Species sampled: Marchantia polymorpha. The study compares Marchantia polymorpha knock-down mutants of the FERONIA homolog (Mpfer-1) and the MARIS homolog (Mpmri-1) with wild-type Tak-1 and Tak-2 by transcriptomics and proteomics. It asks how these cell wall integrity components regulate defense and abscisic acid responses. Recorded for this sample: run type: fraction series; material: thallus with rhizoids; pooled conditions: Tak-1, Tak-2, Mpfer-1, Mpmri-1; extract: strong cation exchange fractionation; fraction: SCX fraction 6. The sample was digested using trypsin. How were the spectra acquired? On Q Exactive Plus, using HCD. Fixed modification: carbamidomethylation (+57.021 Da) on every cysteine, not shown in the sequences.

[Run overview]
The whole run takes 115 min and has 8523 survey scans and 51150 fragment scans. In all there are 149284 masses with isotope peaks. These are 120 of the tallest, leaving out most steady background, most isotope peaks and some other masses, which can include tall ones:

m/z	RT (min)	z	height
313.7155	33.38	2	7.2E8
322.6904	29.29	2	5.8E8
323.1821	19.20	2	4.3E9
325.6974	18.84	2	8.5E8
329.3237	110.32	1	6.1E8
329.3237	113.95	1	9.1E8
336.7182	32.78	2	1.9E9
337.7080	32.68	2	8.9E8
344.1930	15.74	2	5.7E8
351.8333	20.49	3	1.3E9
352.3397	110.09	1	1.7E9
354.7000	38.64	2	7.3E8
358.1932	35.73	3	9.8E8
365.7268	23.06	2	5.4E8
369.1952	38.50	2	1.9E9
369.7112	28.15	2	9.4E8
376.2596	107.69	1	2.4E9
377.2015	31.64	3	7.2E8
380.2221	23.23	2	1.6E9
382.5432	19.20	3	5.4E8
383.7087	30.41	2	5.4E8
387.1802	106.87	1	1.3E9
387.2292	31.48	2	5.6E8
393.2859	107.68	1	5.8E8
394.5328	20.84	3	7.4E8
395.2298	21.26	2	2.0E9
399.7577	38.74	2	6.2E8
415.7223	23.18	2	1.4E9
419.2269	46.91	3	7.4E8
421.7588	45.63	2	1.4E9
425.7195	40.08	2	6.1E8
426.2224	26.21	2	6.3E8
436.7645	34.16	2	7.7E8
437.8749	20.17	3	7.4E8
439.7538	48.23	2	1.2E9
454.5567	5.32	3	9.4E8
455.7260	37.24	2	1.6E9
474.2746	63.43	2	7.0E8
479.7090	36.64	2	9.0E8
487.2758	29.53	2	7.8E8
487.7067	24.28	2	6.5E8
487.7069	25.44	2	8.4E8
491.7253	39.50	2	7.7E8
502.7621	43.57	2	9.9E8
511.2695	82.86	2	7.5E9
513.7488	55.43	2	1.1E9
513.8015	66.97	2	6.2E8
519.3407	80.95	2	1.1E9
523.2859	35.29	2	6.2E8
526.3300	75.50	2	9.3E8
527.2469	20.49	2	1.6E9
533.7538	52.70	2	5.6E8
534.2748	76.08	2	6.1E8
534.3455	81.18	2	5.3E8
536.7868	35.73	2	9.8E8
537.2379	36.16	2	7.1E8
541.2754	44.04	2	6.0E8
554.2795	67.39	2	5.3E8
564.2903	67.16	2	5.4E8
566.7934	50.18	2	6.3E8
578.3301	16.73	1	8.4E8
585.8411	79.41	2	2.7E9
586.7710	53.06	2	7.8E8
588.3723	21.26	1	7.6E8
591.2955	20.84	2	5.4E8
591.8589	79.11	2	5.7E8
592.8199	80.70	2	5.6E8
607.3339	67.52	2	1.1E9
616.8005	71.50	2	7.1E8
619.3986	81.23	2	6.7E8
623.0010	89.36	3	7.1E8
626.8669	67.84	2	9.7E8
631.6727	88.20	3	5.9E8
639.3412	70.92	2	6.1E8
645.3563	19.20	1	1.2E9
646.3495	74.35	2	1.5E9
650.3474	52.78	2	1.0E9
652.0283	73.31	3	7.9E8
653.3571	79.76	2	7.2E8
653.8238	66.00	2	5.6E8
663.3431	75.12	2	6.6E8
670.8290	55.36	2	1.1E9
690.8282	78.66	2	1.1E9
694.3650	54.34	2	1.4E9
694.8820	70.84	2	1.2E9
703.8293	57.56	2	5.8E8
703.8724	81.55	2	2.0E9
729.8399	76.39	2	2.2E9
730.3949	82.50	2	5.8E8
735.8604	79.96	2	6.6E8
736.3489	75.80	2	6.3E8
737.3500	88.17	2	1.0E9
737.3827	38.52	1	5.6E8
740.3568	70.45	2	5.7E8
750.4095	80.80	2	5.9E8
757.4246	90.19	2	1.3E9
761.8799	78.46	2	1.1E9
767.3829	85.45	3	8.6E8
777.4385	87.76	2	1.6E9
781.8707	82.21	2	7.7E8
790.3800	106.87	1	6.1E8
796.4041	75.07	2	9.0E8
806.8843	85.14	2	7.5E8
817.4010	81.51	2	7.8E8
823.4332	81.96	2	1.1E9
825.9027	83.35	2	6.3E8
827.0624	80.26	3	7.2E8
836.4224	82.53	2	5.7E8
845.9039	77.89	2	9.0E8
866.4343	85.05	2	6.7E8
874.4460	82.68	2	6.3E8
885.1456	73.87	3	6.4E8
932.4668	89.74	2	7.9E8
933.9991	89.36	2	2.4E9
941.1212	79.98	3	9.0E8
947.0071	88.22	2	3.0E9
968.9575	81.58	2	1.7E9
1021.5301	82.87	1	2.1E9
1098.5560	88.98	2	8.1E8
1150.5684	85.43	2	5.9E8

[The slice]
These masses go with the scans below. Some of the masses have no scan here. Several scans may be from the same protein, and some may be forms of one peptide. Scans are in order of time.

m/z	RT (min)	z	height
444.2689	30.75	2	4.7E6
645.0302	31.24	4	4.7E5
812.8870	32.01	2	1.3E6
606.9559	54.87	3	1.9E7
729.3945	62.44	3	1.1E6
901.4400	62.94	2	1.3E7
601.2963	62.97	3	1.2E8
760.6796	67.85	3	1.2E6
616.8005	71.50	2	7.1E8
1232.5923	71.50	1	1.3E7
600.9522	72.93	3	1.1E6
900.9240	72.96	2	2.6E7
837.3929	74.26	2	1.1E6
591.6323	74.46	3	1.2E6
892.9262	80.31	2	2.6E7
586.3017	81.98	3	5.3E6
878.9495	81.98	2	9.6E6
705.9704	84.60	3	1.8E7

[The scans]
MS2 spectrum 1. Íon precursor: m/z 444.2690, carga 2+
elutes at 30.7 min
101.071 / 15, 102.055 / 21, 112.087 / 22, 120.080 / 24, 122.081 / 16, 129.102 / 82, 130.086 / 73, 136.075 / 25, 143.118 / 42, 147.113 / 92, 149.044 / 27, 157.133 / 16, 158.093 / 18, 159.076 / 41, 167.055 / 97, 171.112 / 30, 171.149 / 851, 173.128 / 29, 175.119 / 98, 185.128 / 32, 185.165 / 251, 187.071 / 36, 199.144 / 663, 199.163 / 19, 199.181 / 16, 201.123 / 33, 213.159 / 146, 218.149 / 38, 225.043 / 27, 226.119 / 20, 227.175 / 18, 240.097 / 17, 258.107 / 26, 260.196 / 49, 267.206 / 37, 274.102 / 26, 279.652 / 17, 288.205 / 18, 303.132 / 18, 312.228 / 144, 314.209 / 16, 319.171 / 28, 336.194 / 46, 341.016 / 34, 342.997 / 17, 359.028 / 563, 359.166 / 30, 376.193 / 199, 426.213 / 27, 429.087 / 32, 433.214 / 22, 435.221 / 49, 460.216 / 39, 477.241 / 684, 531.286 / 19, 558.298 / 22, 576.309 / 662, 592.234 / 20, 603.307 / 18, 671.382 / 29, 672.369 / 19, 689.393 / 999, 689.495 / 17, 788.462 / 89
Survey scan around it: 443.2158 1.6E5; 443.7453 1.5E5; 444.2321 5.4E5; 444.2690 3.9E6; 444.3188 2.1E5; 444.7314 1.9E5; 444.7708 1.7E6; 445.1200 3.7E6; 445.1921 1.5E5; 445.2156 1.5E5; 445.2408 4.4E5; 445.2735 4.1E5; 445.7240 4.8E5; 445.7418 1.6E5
Fragment annotation: 175.119 [y1 +R] | 319.171 [y3 +GS] | 376.193 [y4 +G] | 477.241 [y5 +T] | 576.309 [y6 +V] | 689.393 [y7 +I] | 788.462 [y8 +V] | 199.144 [b2 +VV] | 312.228 [b3 +I] | 158.093 [y1-NH3] | 359.166 [y4-NH3] | 460.216 [y5-NH3] | 558.298 [y6-H2O] | 279.652 [y6-H2O++] | 671.382 [y7-H2O] | 672.369 [y7-NH3] | 336.194 [y7-H2O++] | 171.149 [a2] | 159.076 [int(TG)] | 173.128 [int(VT-CO)] | 185.165 [int(VI-CO)] | 201.123 [int(VT)] | 213.159 [int(VI)] | 303.132 [int(TGGS)] | 314.209 [int(IVT)] | 112.087 [R-NH3 immonium]
Potential peptides:
  VVIVTGGSR - 99%
Source protein: Ketoreductase domain-containing protein (AXG93_4321s1010, A0A176VRR1)

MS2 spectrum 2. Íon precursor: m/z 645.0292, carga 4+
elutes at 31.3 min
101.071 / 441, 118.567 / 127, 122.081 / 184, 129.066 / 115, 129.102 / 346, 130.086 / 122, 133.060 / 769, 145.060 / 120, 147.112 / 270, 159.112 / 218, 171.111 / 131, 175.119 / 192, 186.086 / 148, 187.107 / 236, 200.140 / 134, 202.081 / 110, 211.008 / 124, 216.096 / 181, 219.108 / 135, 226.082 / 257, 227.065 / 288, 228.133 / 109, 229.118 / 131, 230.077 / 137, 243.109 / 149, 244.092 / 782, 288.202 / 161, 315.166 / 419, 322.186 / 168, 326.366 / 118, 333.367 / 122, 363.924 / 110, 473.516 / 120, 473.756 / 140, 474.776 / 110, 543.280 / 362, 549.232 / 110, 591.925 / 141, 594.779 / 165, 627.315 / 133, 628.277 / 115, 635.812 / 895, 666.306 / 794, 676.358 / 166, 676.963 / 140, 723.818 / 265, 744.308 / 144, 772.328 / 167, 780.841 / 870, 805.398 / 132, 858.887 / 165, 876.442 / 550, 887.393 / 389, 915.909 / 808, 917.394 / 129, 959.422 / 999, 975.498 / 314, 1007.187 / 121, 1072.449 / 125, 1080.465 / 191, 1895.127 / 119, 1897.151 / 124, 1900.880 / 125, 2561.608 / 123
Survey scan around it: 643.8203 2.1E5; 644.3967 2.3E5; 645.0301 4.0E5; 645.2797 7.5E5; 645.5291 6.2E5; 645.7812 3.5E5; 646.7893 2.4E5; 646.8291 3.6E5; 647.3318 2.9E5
Fragment annotation: 175.119 [y1 +R] | 322.186 [y2 +F] | 666.306 [y11++] | 723.818 [y12++ +D] | 780.841 [y13++ +N] | 858.887 [y15++ +GV] | 887.393 [y16++ +G] | 915.909 [y17++ +G] | 959.422 [y18++ +S] | 1080.465 [y21++ +GGQ] | 244.092 [b2 +DQ] | 772.328 [y13-NH3++] | 226.082 [b2-H2O] | 227.065 [b2-NH3] | 216.096 [a2] | 129.066 [int(GA)] | 145.060 [int(SG)] | 186.086 [int(GQ)] | 202.081 [int(SGG)] | 230.077 [int(ND)] | 243.109 [int(GGQ)] | 101.071 [Q immonium]
Potential peptides:
  DQSSGGQSGGGVNDNGAHREESEFR - 90%
Source protein: SGTA homodimerisation domain-containing protein (AXG93_4201s1490, A0A176WB28)

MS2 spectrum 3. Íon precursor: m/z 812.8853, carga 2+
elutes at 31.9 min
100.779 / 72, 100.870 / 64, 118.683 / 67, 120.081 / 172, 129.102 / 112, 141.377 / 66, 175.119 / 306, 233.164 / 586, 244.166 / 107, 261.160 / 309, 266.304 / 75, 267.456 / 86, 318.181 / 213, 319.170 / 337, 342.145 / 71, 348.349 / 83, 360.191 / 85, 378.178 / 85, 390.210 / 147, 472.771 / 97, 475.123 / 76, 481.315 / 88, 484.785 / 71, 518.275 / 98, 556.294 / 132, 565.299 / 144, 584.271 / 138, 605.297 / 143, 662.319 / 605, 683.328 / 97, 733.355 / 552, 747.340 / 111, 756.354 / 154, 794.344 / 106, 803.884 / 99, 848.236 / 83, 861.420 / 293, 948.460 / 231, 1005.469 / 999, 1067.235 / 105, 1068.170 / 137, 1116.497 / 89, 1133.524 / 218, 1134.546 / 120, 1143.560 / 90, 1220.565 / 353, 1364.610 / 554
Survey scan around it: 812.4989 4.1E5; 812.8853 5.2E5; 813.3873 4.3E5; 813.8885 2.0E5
Fragment annotation: 175.119 [y1 +R] | 319.170 [y3 +GS] | 390.210 [y4 +A] | 518.275 [y5 +Q] | 605.297 [y6 +S] | 662.319 [y7 +G] | 733.355 [y8 +A] | 861.420 [y9 +Q] | 948.460 [y10 +S] | 1005.469 [y11 +G] | 1133.524 [y12 +Q] | 1220.565 [y13 +S] | 1364.610 [y15 +GS] | 756.354 [y16++ +F] | 261.160 [b2 +IF] | 318.181 [b3 +G] | 1116.497 [y12-NH3] | 747.340 [b8-NH3] | 233.164 [a2] | 803.884 [precursor-H2O++] | 120.081 [F immonium]
Potential peptides:
  IFGSSQGSQAGSQAGSR - 99%
Source protein: SGTA homodimerisation domain-containing protein (AXG93_4201s1490, A0A176WB28)

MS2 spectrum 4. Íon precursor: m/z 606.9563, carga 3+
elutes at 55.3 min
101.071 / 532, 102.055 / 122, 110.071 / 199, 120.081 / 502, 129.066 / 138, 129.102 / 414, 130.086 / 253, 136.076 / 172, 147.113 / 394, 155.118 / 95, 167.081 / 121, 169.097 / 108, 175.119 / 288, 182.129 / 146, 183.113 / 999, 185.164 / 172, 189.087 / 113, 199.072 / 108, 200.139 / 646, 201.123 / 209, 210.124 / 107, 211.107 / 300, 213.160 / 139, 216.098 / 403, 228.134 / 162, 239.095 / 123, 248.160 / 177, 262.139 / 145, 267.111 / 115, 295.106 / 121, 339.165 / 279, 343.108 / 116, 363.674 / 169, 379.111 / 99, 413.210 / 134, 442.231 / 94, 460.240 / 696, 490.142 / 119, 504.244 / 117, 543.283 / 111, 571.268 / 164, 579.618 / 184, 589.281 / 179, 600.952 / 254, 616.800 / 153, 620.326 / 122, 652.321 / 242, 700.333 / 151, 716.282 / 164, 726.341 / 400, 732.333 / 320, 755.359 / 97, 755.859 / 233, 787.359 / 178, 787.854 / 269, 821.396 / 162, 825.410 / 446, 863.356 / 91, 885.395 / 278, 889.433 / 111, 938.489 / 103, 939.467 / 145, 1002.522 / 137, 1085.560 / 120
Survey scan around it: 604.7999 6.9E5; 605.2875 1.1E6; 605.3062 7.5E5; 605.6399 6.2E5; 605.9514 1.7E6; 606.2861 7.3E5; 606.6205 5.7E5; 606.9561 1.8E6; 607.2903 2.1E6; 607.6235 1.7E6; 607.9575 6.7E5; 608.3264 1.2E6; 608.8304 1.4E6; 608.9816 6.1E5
Fragment annotation: 147.113 [y1 +K] | 262.139 [y2 +D] | 460.240 [y4 +PT] | 589.281 [y5 +Q[Deamidated]] | 726.341 [y6 +H] | 363.674 [y6++] | 825.410 [y7 +V] | 413.210 [y7++] | 938.489 [y8 +I] | 1085.560 [y9 +F] | 543.283 [y9++] | 616.800 [y10++ +M[Oxidation]] | 652.321 [y11++ +A] | 732.333 [y12++ +C] | 228.134 [b2 +QV] | 129.102 [y1-H2O] | 130.086 [y1-NH3] | 442.231 [y4-H2O] | 571.268 [y5-H2O] | 700.333 [y12-CH4SO++] | 787.359 [y13-H2O++] | 787.854 [y13-NH3++] | 210.124 [b2-H2O] | 211.107 [b2-NH3] | 339.165 [b3-NH3] | 716.282 [b6-H2O] | 863.356 [b7-H2O] | 101.071 [a1] | 200.139 [a2] | 600.952 [precursor-H2O+++] | 185.164 [int(IV-CO)] | 213.160 [int(IV)] | 379.111 [int(CAM[Oxidation])] | 110.071 [H immonium] | 120.081 [F immonium]
Potential peptides:
  QVQCAM[Oxidation]FIVHQ[Deamidated]PTDK - 99%
Source protein: Ribulose bisphosphate carboxylase small subunit, chloroplastic (RBCS, A0A176WD83)

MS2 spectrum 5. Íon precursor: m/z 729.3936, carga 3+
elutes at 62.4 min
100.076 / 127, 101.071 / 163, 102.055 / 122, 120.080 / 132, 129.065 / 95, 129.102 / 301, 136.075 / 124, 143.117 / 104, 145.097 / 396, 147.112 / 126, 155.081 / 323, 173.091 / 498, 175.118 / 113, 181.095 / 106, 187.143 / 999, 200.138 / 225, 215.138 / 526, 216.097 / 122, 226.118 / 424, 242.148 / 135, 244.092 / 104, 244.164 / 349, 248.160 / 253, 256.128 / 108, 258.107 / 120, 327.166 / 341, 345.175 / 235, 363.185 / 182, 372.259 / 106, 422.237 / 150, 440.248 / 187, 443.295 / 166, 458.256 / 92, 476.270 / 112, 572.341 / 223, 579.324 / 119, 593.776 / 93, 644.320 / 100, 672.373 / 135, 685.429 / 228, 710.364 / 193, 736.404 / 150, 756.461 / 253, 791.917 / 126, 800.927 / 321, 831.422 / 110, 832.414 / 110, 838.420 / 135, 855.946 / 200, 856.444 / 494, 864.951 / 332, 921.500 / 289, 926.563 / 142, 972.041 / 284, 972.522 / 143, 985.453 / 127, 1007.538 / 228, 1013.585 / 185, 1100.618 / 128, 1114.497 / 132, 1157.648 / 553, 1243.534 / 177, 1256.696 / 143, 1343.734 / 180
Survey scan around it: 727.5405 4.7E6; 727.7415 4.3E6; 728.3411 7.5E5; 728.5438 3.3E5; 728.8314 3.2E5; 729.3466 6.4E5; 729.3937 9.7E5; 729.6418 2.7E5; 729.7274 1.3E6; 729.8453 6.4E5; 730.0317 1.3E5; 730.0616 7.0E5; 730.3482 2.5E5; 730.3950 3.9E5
Fragment annotation: 147.112 [y1 +K] | 244.164 [y2 +P] | 372.259 [y3 +K] | 443.295 [y4 +A] | 572.341 [y5 +E] | 685.429 [y6 +L] | 756.461 [y7 +A] | 926.563 [y9 +GL] | 1013.585 [y10 +S] | 1100.618 [y11 +S] | 1157.648 [y12 +G] | 579.324 [y12++] | 1256.696 [y13 +V] | 1343.734 [y14 +S] | 672.373 [y14++] | 736.404 [y15++ +Q] | 800.927 [y16++ +E] | 864.951 [y17++ +Q] | 921.500 [y18++ +L] | 972.041 [y19++ +T] | 1007.538 [y20++ +A] | 173.091 [b2 +AT] | 345.175 [b4 +AT] | 458.256 [b5 +L] | 129.102 [y1-H2O] | 791.917 [y16-H2O++] | 855.946 [y17-H2O++] | 856.444 [y17-NH3++] | 155.081 [b2-H2O] | 226.118 [b3-H2O] | 327.166 [b4-H2O] | 440.248 [b5-H2O] | 145.097 [a2] | 187.143 [int(TL-CO)] | 200.138 [int(AK)] | 215.138 [int(TL)] | 216.097 [int(QS)] | 242.148 [int(LQ)] | 258.107 [int(QE)] | 101.071 [Q immonium] | 102.055 [E immonium]
Potential peptides:
  ATATLQEQSVGSSGLALEAKPK - 99%
Source protein: Large ribosomal subunit protein uL3m (AXG93_3348s1020, A0A176VR44)

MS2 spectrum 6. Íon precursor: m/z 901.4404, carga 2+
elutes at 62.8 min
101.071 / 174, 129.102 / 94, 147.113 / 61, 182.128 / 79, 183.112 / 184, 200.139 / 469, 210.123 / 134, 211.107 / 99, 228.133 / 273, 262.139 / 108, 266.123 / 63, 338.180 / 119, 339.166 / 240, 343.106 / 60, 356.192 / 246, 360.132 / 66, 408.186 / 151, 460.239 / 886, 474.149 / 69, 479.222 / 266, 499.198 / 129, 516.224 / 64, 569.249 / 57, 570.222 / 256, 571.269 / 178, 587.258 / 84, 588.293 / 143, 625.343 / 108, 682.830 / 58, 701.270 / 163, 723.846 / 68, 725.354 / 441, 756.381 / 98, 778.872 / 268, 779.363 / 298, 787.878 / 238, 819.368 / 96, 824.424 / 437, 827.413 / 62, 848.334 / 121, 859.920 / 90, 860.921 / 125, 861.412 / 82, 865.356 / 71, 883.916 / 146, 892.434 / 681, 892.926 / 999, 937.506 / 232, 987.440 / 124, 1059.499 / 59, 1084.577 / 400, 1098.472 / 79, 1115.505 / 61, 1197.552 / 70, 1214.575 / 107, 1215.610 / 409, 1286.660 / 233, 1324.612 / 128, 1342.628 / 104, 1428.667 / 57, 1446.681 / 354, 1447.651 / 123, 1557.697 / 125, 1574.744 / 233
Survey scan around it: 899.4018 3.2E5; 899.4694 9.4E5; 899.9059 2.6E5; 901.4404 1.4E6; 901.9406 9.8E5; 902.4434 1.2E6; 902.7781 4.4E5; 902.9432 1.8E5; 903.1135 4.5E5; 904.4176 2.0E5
Relative to scan 4, this peptide measures about 16.98 Da lighter. The peaks in common include scan 4's b2, y1, y2 and y4. Moved by the same mass, divided by the ion's charge: scan 4's y12++ to 723.846.
Fragment annotation: 147.113 [y1 +K] | 262.139 [y2 +D] | 460.239 [y4 +PT] | 588.293 [y5 +Q] | 725.354 [y6 +H] | 824.424 [y7 +V] | 937.506 [y8 +I] | 1084.577 [y9 +F] | 1215.610 [y10 +M] | 1286.660 [y11 +A] | 1446.681 [y12 +C] | 723.846 [y12++] | 1574.744 [y13 +Q] | 787.878 [y13++] | 228.133 [b2 +QV] | 356.192 [b3 +Q] | 516.224 [b4 +C] | 587.258 [b5 +A] | 865.356 [b7 +MF] | 1214.575 [b10 +IVH] | 1342.628 [b11 +Q] | 129.102 [y1-H2O] | 571.269 [y5-NH3] | 1428.667 [y12-H2O] | 1557.697 [y13-NH3] | 778.872 [y13-H2O++] | 779.363 [y13-NH3++] | 210.123 [b2-H2O] | 211.107 [b2-NH3] | 338.180 [b3-H2O] | 339.166 [b3-NH3] | 499.198 [b4-NH3] | 569.249 [b5-H2O] | 701.270 [b6-NH3] | 848.334 [b7-NH3] | 1059.499 [b9-H2O] | 1197.552 [b10-NH3] | 1324.612 [b11-H2O] | 101.071 [a1] | 200.139 [a2] | 892.434 [precursor-H2O++] | 892.926 [precursor-NH3++] | 266.123 [int(HQ)] | 360.132 [int(QCA)]
Potential peptides:
  QVQCAMFIVHQPTDK - 99%
Source protein: Ribulose bisphosphate carboxylase small subunit, chloroplastic (RBCS, A0A176WD83)

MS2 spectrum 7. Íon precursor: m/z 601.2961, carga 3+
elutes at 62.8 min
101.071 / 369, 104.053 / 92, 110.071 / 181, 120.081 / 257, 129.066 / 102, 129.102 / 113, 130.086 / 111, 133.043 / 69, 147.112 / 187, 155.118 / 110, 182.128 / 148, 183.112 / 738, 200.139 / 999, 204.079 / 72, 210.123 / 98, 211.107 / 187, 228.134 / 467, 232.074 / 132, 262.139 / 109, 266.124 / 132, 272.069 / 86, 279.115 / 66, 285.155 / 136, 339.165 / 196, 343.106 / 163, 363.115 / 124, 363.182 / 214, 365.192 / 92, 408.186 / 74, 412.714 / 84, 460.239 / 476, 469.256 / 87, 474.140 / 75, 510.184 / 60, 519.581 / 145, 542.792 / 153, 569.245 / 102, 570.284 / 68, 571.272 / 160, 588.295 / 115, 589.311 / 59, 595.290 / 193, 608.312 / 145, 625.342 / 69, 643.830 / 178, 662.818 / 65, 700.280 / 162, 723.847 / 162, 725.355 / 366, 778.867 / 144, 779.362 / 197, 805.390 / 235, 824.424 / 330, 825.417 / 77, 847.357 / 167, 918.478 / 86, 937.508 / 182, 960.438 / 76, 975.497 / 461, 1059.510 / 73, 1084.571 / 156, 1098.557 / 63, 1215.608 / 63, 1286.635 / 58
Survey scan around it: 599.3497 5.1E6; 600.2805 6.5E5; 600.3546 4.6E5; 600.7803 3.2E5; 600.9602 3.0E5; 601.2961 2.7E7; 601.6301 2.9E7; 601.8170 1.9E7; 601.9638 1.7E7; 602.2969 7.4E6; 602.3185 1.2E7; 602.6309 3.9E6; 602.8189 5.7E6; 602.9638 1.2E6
The same neutral mass as scan 6, at another charge and at about the same time. Shared peaks include scan 6's y4, y5, y6, y7, y8, y9, y10 and y12++.
Fragment annotation: 147.112 [y1 +K] | 262.139 [y2 +D] | 363.182 [y3 +T] | 460.239 [y4 +P] | 588.295 [y5 +Q] | 725.355 [y6 +H] | 824.424 [y7 +V] | 412.714 [y7++] | 937.508 [y8 +I] | 469.256 [y8++] | 1084.571 [y9 +F] | 542.792 [y9++] | 1215.608 [y10 +M] | 608.312 [y10++] | 643.830 [y11++ +A] | 723.847 [y12++ +C] | 228.134 [b2 +QV] | 129.102 [y1-H2O] | 130.086 [y1-NH3] | 570.284 [y5-H2O] | 571.272 [y5-NH3] | 778.867 [y13-H2O++] | 779.362 [y13-NH3++] | 210.123 [b2-H2O] | 211.107 [b2-NH3] | 339.165 [b3-NH3] | 569.245 [b5-H2O] | 847.357 [b7-H2O] | 960.438 [b8-H2O] | 1059.510 [b9-H2O] | 662.818 [b11-H2O++] | 101.071 [a1] | 200.139 [a2] | 595.290 [precursor-H2O+++] | 204.079 [int(CA-CO)] | 232.074 [int(CA)] | 266.124 [int(HQ)] | 279.115 [int(MF)] | 363.115 [int(CAM)] | 365.192 [int(VHQ)] | 510.184 [int(CAMF)] | 104.053 [M immonium] | 110.071 [H immonium] | 120.081 [F immonium] | 133.043 [C(cam) immonium]
Potential peptides:
  QVQCAMFIVHQPTDK - 99%
Source protein: Ribulose bisphosphate carboxylase small subunit, chloroplastic (RBCS, A0A176WD83)

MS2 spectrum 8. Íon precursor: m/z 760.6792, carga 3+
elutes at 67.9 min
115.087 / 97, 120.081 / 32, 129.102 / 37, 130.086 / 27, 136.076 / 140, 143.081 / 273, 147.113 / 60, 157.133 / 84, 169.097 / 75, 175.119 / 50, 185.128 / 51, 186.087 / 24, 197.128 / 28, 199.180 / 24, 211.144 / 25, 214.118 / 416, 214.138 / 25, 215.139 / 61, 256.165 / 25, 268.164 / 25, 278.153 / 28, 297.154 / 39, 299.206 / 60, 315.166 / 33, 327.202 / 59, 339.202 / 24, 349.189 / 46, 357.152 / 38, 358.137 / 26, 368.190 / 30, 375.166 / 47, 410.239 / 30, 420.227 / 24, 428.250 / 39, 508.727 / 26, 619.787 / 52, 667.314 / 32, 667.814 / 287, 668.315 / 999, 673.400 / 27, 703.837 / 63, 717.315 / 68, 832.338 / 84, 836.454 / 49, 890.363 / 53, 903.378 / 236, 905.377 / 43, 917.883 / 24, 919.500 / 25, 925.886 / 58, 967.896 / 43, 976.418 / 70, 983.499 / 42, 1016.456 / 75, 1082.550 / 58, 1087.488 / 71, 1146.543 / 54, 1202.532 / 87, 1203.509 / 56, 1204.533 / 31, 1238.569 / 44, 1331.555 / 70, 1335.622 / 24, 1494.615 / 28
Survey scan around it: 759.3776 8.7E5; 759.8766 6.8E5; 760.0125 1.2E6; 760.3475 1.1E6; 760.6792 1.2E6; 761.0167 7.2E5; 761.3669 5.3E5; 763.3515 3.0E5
Fragment annotation: 147.113 [y1 +K] | 278.153 [y2 +M] | 349.189 [y3 +A] | 420.227 [y4 +A] | 717.315 [y6 +CH] | 832.338 [y7 +D] | 903.378 [y8 +A] | 1016.456 [y9 +I] | 508.727 [y9++] | 1087.488 [y10 +A] | 1202.532 [y11 +D] | 1331.555 [y12 +E] | 1494.615 [y13 +Y] | 890.363 [y16++ +NGN] | 925.886 [y17++ +A] | 976.418 [y18++ +T] | 143.081 [b2 +AA] | 214.118 [b3 +A] | 327.202 [b4 +L] | 428.250 [b5 +T] | 129.102 [y1-H2O] | 130.086 [y1-NH3] | 967.896 [y18-NH3++] | 410.239 [b5-H2O] | 115.087 [a2] | 299.206 [a4] | 157.133 [int(AL-CO)] | 185.128 [int(AL)] | 186.087 [int(AN)] | 197.128 [int(LT-H2O)] | 215.139 [int(LT)] | 256.165 [int(AAL)] | 357.152 [int(ANGN)] | 136.076 [Y immonium]
Potential peptides:
  AAALTANGNYEDAIADCHAAMK at M+2 - 99%
Source protein: SGTA homodimerisation domain-containing protein (AXG93_4201s1490, A0A176WB28)

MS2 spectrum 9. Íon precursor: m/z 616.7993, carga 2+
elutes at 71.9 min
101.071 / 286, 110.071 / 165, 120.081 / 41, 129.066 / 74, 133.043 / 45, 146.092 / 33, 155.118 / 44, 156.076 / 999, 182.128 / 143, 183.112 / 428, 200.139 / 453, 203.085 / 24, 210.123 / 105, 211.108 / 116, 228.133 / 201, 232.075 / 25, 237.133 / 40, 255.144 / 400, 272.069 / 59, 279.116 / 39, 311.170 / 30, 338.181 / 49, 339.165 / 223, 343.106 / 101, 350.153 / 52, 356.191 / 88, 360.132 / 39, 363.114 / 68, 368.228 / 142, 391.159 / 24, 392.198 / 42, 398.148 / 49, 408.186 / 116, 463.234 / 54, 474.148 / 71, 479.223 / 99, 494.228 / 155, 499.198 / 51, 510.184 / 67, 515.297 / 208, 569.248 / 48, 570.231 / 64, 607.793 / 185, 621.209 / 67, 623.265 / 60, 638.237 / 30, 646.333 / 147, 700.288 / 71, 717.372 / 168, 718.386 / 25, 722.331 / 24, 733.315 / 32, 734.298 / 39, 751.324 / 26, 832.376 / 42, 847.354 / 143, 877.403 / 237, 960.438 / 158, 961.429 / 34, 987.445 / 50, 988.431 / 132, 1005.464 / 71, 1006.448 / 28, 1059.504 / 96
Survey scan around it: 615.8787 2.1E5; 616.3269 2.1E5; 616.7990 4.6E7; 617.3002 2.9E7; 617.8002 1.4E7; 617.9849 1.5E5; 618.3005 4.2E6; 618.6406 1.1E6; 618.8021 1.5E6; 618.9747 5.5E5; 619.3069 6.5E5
Against scan 6, this peptide measures about 569.28 Da lighter. Shared peaks include scan 6's b2 and b3. Moved by the same mass: that scan's y6 to 156.076 (y1 here), y7 to 255.144 (y2 here), y8 to 368.228 (y3 here), y9 to 515.297 (y4 here), y10 to 646.333 (y5 here).
Fragment annotation: 156.076 [y1 +H] | 255.144 [y2 +V] | 368.228 [y3 +I] | 515.297 [y4 +F] | 646.333 [y5 +M] | 717.372 [y6 +A] | 877.403 [y7 +C] | 1005.464 [y8 +Q] | 228.133 [b2 +QV] | 356.191 [b3 +Q] | 237.133 [y2-H2O] | 988.431 [y8-NH3] | 210.123 [b2-H2O] | 211.108 [b2-NH3] | 338.181 [b3-H2O] | 339.165 [b3-NH3] | 499.198 [b4-NH3] | 569.248 [b5-H2O] | 570.231 [b5-NH3] | 700.288 [b6-H2O] | 847.354 [b7-H2O] | 960.438 [b8-H2O] | 961.429 [b8-NH3] | 1059.504 [b9-H2O] | 101.071 [a1] | 200.139 [a2] | 607.793 [precursor-H2O++] | 203.085 [int(AM)] | 232.075 [int(CA)] | 279.116 [int(MF)] | 350.153 [int(AMF)] | 360.132 [int(QCA)] | 363.114 [int(CAM)] | 392.198 [int(MFI)] | 463.234 [int(AMFI)] | 510.184 [int(CAMF)] | 110.071 [H immonium] | 120.081 [F immonium] | 133.043 [C(cam) immonium]
Potential peptides:
  QVQCAMFIVH - 99%
Source protein: Ribulose bisphosphate carboxylase small subunit, chloroplastic (RBCS, A0A176WD83)

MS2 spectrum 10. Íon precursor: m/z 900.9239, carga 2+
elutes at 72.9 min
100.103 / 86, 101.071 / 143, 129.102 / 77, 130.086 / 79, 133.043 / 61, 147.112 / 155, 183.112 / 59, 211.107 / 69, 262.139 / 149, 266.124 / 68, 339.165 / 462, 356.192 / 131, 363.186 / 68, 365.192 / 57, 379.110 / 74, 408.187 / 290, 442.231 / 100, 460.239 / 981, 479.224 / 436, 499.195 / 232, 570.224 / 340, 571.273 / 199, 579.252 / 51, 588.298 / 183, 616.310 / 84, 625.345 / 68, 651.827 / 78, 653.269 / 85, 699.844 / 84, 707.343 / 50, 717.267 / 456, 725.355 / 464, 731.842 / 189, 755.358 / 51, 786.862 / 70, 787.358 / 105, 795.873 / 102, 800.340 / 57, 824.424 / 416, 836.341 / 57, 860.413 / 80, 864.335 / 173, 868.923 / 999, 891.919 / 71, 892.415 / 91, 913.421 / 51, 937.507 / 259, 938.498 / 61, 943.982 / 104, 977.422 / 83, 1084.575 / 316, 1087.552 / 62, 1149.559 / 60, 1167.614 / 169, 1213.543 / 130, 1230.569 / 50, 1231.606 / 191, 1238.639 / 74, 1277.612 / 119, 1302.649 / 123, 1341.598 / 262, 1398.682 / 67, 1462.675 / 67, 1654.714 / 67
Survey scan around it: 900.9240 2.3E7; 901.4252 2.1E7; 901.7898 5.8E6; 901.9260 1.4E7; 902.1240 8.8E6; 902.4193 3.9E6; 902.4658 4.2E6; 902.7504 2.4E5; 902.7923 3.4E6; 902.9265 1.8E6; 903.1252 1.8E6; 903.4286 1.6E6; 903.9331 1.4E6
Compared with scan 6, this peptide measures about 1.03 Da lighter. The peaks in common include that scan's y1, y2, y4, y5, y6, y7, y8 and y9. Moved by the same mass: scan 6's b7 to 864.335, b10 to 1213.543, b11 to 1341.598.
Fragment annotation: 147.112 [y1 +K] | 262.139 [y2 +D] | 363.186 [y3 +T] | 460.239 [y4 +P] | 588.298 [y5 +Q] | 725.355 [y6 +H] | 824.424 [y7 +V] | 937.507 [y8 +I] | 1084.575 [y9 +F] | 1231.606 [y10 +M[Oxidation]] | 616.310 [y10++] | 1302.649 [y11 +A] | 651.827 [y11++] | 1462.675 [y12 +C] | 731.842 [y12++] | 795.873 [y13++ +Q] | 211.107 [b2 +[Gln->pyro-Glu]-QV] | 339.165 [b3 +Q] | 499.195 [b4 +C] | 717.267 [b6 +AM[Oxidation]] | 864.335 [b7 +F] | 977.422 [b8 +I] | 1213.543 [b10 +VH] | 1341.598 [b11 +Q] | 129.102 [y1-H2O] | 130.086 [y1-NH3] | 442.231 [y4-H2O] | 571.273 [y5-NH3] | 707.343 [y6-H2O] | 1167.614 [y10-CH4SO] | 1398.682 [y12-CH4SO] | 699.844 [y12-CH4SO++] | 786.862 [y13-H2O++] | 787.358 [y13-NH3++] | 653.269 [b6-CH4SO] | 800.340 [b7-CH4SO] | 913.421 [b8-CH4SO] | 1277.612 [b11-CH4SO] | 183.112 [a2] | 836.341 [a7] | 868.923 [precursor-CH4SO++] | 891.919 [precursor-H2O++] | 892.415 [precursor-NH3++] | 266.124 [int(HQ)] | 365.192 [int(VHQ)] | 379.110 [int(CAM[Oxidation])] | 101.071 [Q immonium] | 133.043 [C(cam) immonium]
Potential peptides:
  [Gln->pyro-Glu]-QVQCAM[Oxidation]FIVHQPTDK - 99%
Source protein: Ribulose bisphosphate carboxylase small subunit, chloroplastic (RBCS, A0A176WD83)

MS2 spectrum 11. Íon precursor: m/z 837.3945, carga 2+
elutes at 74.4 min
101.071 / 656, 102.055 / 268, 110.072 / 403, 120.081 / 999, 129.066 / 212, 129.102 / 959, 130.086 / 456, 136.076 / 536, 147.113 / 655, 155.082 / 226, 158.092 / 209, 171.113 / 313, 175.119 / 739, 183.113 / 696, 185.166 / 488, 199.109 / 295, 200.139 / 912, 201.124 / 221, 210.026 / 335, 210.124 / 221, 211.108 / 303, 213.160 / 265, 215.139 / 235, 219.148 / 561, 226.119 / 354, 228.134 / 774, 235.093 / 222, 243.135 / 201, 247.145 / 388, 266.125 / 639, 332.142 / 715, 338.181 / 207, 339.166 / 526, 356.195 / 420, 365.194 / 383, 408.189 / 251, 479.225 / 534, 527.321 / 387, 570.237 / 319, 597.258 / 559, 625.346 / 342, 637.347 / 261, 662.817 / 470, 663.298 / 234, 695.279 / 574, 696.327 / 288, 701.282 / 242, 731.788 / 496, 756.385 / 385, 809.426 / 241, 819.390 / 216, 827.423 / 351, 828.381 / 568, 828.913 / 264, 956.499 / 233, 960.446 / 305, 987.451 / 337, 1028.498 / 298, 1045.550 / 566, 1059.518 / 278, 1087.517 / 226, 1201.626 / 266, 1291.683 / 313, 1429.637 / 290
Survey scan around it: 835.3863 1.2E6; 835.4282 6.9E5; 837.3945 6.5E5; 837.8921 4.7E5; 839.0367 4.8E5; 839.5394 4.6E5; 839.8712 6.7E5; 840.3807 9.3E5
Compared with scan 6, the neutral mass is about 128.09 Da lighter. The peaks in common include scan 6's b2 and b3. Moved by the same mass: that scan's y4 to 332.142 (y3 here), y6 to 597.258 (y5 here), y7 to 696.327 (y6 here), y8 to 809.426 (y7 here), y9 to 956.499 (y8 here).
Fragment annotation: 235.093 [y2 +TD] | 332.142 [y3 +P] | 597.258 [y5 +HQ] | 696.327 [y6 +V] | 809.426 [y7 +I] | 956.499 [y8 +F] | 1087.517 [y9 +M] | 228.134 [b2 +QV] | 356.195 [b3 +Q] | 1429.637 [y12-NH3] | 210.124 [b2-H2O] | 211.108 [b2-NH3] | 338.181 [b3-H2O] | 339.166 [b3-NH3] | 570.237 [b5-NH3] | 701.282 [b6-NH3] | 960.446 [b8-H2O] | 1059.518 [b9-H2O] | 662.817 [b11-H2O++] | 663.298 [b11-NH3++] | 101.071 [a1] | 200.139 [a2] | 828.381 [precursor-H2O++] | 171.113 [int(PT-CO)] | 185.166 [int(IV-CO)] | 199.109 [int(PT)] | 213.160 [int(IV)] | 226.119 [int(QP)] | 266.125 [int(HQ)] | 365.194 [int(VHQ)] | 110.072 [H immonium] | 120.081 [F immonium]
Potential peptides:
  QVQCAMFIVHQPTD - 99%
Source protein: Ribulose bisphosphate carboxylase small subunit, chloroplastic (RBCS, A0A176WD83)

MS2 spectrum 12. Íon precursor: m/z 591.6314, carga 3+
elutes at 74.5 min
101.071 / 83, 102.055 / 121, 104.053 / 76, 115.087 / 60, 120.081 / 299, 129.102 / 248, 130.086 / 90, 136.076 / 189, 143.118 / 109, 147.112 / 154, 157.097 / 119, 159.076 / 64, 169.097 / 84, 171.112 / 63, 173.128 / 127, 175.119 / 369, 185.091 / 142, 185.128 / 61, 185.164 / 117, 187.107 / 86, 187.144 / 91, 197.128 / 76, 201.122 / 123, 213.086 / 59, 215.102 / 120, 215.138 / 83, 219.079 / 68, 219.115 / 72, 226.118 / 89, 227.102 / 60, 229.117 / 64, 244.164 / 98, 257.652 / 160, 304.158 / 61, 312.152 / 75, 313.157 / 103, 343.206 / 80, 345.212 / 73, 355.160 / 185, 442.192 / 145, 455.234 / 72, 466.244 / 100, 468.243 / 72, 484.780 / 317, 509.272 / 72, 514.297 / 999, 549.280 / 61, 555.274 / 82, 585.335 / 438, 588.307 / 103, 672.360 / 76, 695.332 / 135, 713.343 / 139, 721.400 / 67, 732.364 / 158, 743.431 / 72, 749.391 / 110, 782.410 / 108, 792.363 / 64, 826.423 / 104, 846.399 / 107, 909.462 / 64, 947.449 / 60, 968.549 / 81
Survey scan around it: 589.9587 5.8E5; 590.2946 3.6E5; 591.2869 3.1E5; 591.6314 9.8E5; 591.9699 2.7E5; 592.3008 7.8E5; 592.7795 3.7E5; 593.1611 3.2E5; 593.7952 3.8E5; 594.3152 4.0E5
Fragment annotation: 175.119 [y1 +R] | 304.158 [y2 +E] | 514.297 [y4 +PL] | 257.652 [y4++] | 585.335 [y5 +A] | 732.364 [y6 +M[Oxidation]] | 846.399 [y7 +N] | 947.449 [y8 +T] | 185.091 [b2 +SP] | 442.192 [b4 +EQ] | 555.274 [b5 +I] | 713.343 [b7 +SA] | 826.423 [b8 +L] | 782.410 [y7-CH4SO] | 695.332 [b7-H2O] | 909.462 [b9-H2O] | 157.097 [a2] | 159.076 [int(SA)] | 169.097 [int(AP)] | 173.128 [int(IS-CO)] | 185.128 [int(AL)] | 187.144 [int(LT-CO)] | 197.128 [int(LT-H2O)] | 201.122 [int(IS)] | 215.138 [int(LT)] | 219.079 [int(M[Oxidation]A)] | 227.102 [int(PE)] | 355.160 [int(PEQ)] | 468.243 [int(PEQI)] | 101.071 [Q immonium] | 102.055 [E immonium] | 104.053 [M immonium]
Potential peptides:
  SPEQISALTNM[Oxidation]APLER - 99%
Source protein: Ketoreductase domain-containing protein (AXG93_4321s1010, A0A176VRR1)

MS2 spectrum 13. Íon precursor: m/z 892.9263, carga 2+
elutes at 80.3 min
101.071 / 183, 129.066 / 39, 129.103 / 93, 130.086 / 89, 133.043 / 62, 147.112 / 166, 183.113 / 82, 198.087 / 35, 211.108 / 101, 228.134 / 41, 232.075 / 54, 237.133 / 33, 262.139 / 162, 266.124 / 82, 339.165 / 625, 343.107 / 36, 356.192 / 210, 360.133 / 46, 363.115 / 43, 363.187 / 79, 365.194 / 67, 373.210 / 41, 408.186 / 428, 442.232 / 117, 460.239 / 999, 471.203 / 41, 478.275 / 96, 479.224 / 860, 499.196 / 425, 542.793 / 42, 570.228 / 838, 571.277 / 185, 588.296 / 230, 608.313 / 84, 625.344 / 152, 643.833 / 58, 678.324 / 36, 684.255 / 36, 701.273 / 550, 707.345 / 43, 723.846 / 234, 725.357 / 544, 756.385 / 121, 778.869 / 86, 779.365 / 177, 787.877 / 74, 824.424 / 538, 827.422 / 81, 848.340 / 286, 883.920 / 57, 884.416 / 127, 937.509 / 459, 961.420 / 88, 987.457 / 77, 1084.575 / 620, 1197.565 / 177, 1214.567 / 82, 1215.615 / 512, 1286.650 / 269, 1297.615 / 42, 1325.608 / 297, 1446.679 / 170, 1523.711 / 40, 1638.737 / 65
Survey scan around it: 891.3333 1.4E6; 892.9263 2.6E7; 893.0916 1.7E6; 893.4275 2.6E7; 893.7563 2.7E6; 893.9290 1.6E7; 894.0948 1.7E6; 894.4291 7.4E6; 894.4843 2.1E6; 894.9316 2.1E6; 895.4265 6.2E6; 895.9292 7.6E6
Compared with scan 10, the neutral mass is about 16.00 Da lighter. Recurring here: that scan's y2, y3, y4, y5, y6, y7, y8 and y9. Moved by the same mass: scan 10's b6 to 701.273, b7 to 848.340, b8 to 961.420, b11 to 1325.608, y10 to 1215.615.
Fragment annotation: 147.112 [y1 +K] | 262.139 [y2 +D] | 363.187 [y3 +T] | 460.239 [y4 +P] | 588.296 [y5 +Q] | 725.357 [y6 +H] | 824.424 [y7 +V] | 937.509 [y8 +I] | 1084.575 [y9 +F] | 542.793 [y9++] | 1215.615 [y10 +M] | 608.313 [y10++] | 1286.650 [y11 +A] | 643.833 [y11++] | 1446.679 [y12 +C] | 723.846 [y12++] | 787.877 [y13++ +Q] | 211.108 [b2 +[Gln->pyro-Glu]-QV] | 339.165 [b3 +Q] | 499.196 [b4 +C] | 570.228 [b5 +A] | 701.273 [b6 +M] | 848.340 [b7 +F] | 961.420 [b8 +I] | 1325.608 [b11 +VHQ] | 1523.711 [b13 +PT] | 1638.737 [b14 +D] | 129.103 [y1-H2O] | 130.086 [y1-NH3] | 442.232 [y4-H2O] | 571.277 [y5-NH3] | 707.345 [y6-H2O] | 778.869 [y13-H2O++] | 779.365 [y13-NH3++] | 183.113 [a2] | 471.203 [a4] | 1297.615 [a11] | 883.920 [precursor-H2O++] | 884.416 [precursor-NH3++] | 228.134 [int(VQ)] | 232.075 [int(CA)] | 237.133 [int(VH)] | 266.124 [int(HQ)] | 360.133 [int(QCA)] | 363.115 [int(CAM)] | 365.194 [int(VHQ)] | 478.275 [int(IVHQ)] | 101.071 [Q immonium] | 133.043 [C(cam) immonium]
Potential peptides:
  [Gln->pyro-Glu]-QVQCAMFIVHQPTDK - 99%
Source protein: Ribulose bisphosphate carboxylase small subunit, chloroplastic (RBCS, A0A176WD83)

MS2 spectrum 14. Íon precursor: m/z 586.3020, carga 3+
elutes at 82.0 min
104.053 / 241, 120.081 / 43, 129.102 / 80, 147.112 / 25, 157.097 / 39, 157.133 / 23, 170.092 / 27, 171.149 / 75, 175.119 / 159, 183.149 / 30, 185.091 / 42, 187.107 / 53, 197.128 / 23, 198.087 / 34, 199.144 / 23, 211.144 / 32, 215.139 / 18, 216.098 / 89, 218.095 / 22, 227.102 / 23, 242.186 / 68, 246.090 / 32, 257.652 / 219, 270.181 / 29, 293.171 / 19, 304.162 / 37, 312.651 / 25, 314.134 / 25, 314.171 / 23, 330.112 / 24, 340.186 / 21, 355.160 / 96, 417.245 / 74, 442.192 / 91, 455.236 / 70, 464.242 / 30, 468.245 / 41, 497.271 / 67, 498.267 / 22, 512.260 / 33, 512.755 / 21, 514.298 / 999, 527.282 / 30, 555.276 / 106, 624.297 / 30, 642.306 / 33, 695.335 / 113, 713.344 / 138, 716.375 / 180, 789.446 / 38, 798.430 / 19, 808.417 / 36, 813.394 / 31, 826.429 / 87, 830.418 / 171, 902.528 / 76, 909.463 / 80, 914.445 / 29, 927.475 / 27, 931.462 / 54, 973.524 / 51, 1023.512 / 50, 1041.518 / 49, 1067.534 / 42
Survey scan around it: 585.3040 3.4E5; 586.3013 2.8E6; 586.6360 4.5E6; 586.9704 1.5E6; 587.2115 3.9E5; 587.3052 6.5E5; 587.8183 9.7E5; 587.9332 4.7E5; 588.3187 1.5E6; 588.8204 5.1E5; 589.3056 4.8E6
Relative to scan 12, this peptide measures about 15.99 Da lighter. Recurring here: that scan's b4, b5, b7, b8, y1, y2, y4 and y4++. Shifted by that mass: that scan's y6 to 716.375, y7 to 830.418, y8 to 931.462.
Fragment annotation: 175.119 [y1 +R] | 304.162 [y2 +E] | 417.245 [y3 +L] | 514.298 [y4 +P] | 257.652 [y4++] | 293.171 [y5++ +A] | 716.375 [y6 +M] | 830.418 [y7 +N] | 931.462 [y8 +T] | 185.091 [b2 +SP] | 314.134 [b3 +E] | 442.192 [b4 +Q] | 555.276 [b5 +I] | 642.306 [b6 +S] | 713.344 [b7 +A] | 826.429 [b8 +L] | 927.475 [b9 +T] | 1041.518 [b10 +N] | 497.271 [y4-NH3] | 813.394 [y7-NH3] | 914.445 [y8-NH3] | 624.297 [b6-H2O] | 695.335 [b7-H2O] | 808.417 [b8-H2O] | 909.463 [b9-H2O] | 1023.512 [b10-H2O] | 157.097 [a2] | 527.282 [a5] | 798.430 [a8] | 183.149 [int(PL-CO)] | 197.128 [int(LT-H2O)] | 198.087 [int(TN-H2O)] | 211.144 [int(PL)] | 215.139 [int(LT)] | 216.098 [int(TN)] | 218.095 [int(NM-CO)] | 227.102 [int(PE)] | 246.090 [int(NM)] | 340.186 [int(PLE)] | 355.160 [int(PEQ)] | 468.245 [int(PEQI)] | 104.053 [M immonium]
Potential peptides:
  SPEQISALTNMAPLER - 99%
Source protein: Ketoreductase domain-containing protein (AXG93_4321s1010, A0A176VRR1)

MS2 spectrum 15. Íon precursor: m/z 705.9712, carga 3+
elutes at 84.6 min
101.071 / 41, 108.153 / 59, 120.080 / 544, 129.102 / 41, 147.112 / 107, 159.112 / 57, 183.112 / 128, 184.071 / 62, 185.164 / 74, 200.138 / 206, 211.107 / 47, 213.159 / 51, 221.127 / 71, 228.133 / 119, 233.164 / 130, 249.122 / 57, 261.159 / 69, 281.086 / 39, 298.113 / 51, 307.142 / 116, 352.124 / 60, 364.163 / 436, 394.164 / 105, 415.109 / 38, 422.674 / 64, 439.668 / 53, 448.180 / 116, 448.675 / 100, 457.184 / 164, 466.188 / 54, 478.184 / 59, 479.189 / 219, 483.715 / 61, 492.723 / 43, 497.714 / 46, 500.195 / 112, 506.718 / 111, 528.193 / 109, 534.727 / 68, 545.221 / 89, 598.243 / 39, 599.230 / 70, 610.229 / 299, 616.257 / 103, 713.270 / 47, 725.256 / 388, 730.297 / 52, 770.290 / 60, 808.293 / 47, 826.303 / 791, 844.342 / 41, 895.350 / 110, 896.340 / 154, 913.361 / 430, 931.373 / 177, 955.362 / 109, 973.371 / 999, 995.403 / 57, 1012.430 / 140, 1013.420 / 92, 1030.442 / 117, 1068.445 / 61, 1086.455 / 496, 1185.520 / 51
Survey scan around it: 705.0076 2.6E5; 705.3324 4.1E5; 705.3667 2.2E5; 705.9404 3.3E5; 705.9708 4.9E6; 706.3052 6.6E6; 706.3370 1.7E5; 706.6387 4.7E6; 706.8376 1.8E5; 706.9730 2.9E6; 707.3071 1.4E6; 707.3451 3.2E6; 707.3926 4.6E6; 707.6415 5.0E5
Fragment annotation: -
Potential peptides: no reliable match

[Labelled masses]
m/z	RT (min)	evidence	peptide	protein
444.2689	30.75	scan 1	VVIVTGGSR	Ketoreductase domain-containing protein (A0A176VRR1)
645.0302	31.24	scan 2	DQSSGGQSGGGVNDNGAHREESEFR	SGTA homodimerisation domain-containing protein (A0A176WB28)
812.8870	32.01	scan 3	IFGSSQGSQAGSQAGSR	SGTA homodimerisation domain-containing protein (A0A176WB28)
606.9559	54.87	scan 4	QVQCAM[Oxidation]FIVHQ[Deamidated]PTDK	RBCS
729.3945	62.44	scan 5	ATATLQEQSVGSSGLALEAKPK	Large ribosomal subunit protein uL3m (A0A176VR44)
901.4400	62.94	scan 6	QVQCAMFIVHQPTDK	RBCS
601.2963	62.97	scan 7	QVQCAMFIVHQPTDK	RBCS
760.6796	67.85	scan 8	AAALTANGNYEDAIADCHAAMK at M+2	SGTA homodimerisation domain-containing protein (A0A176WB28)
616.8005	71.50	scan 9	QVQCAMFIVH	RBCS
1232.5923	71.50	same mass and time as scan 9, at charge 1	QVQCAMFIVH	RBCS
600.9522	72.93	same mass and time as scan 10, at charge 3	[Gln->pyro-Glu]-QVQCAM[Oxidation]FIVHQPTDK	RBCS
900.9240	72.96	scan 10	[Gln->pyro-Glu]-QVQCAM[Oxidation]FIVHQPTDK	RBCS
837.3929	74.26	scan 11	QVQCAMFIVHQPTD	RBCS
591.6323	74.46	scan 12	SPEQISALTNM[Oxidation]APLER	Ketoreductase domain-containing protein (A0A176VRR1)
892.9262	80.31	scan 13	[Gln->pyro-Glu]-QVQCAMFIVHQPTDK	RBCS
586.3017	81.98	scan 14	SPEQISALTNMAPLER	Ketoreductase domain-containing protein (A0A176VRR1)
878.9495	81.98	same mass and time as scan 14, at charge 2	SPEQISALTNMAPLER	Ketoreductase domain-containing protein (A0A176VRR1)
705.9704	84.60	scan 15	no label	-

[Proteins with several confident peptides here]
- Scans 1, 12 and 14: 2 peptides of Ketoreductase domain-containing protein (AXG93_4321s1010, A0A176VRR1). These scans cover residues 13-21 and 206-221 of its 264 residues.
- Scans 2, 3 and 8: 3 peptides of SGTA homodimerisation domain-containing protein (AXG93_4201s1490, A0A176WB28). These scans cover residues 214-235, 367-391 and 415-431 of its 462 residues.
- Scans 4, 6, 7, 9, 10, 11 and 13: 3 peptides of Ribulose bisphosphate carboxylase small subunit, chloroplastic (RBCS, A0A176WD83). These scans cover residues 168-182 of its 182 residues.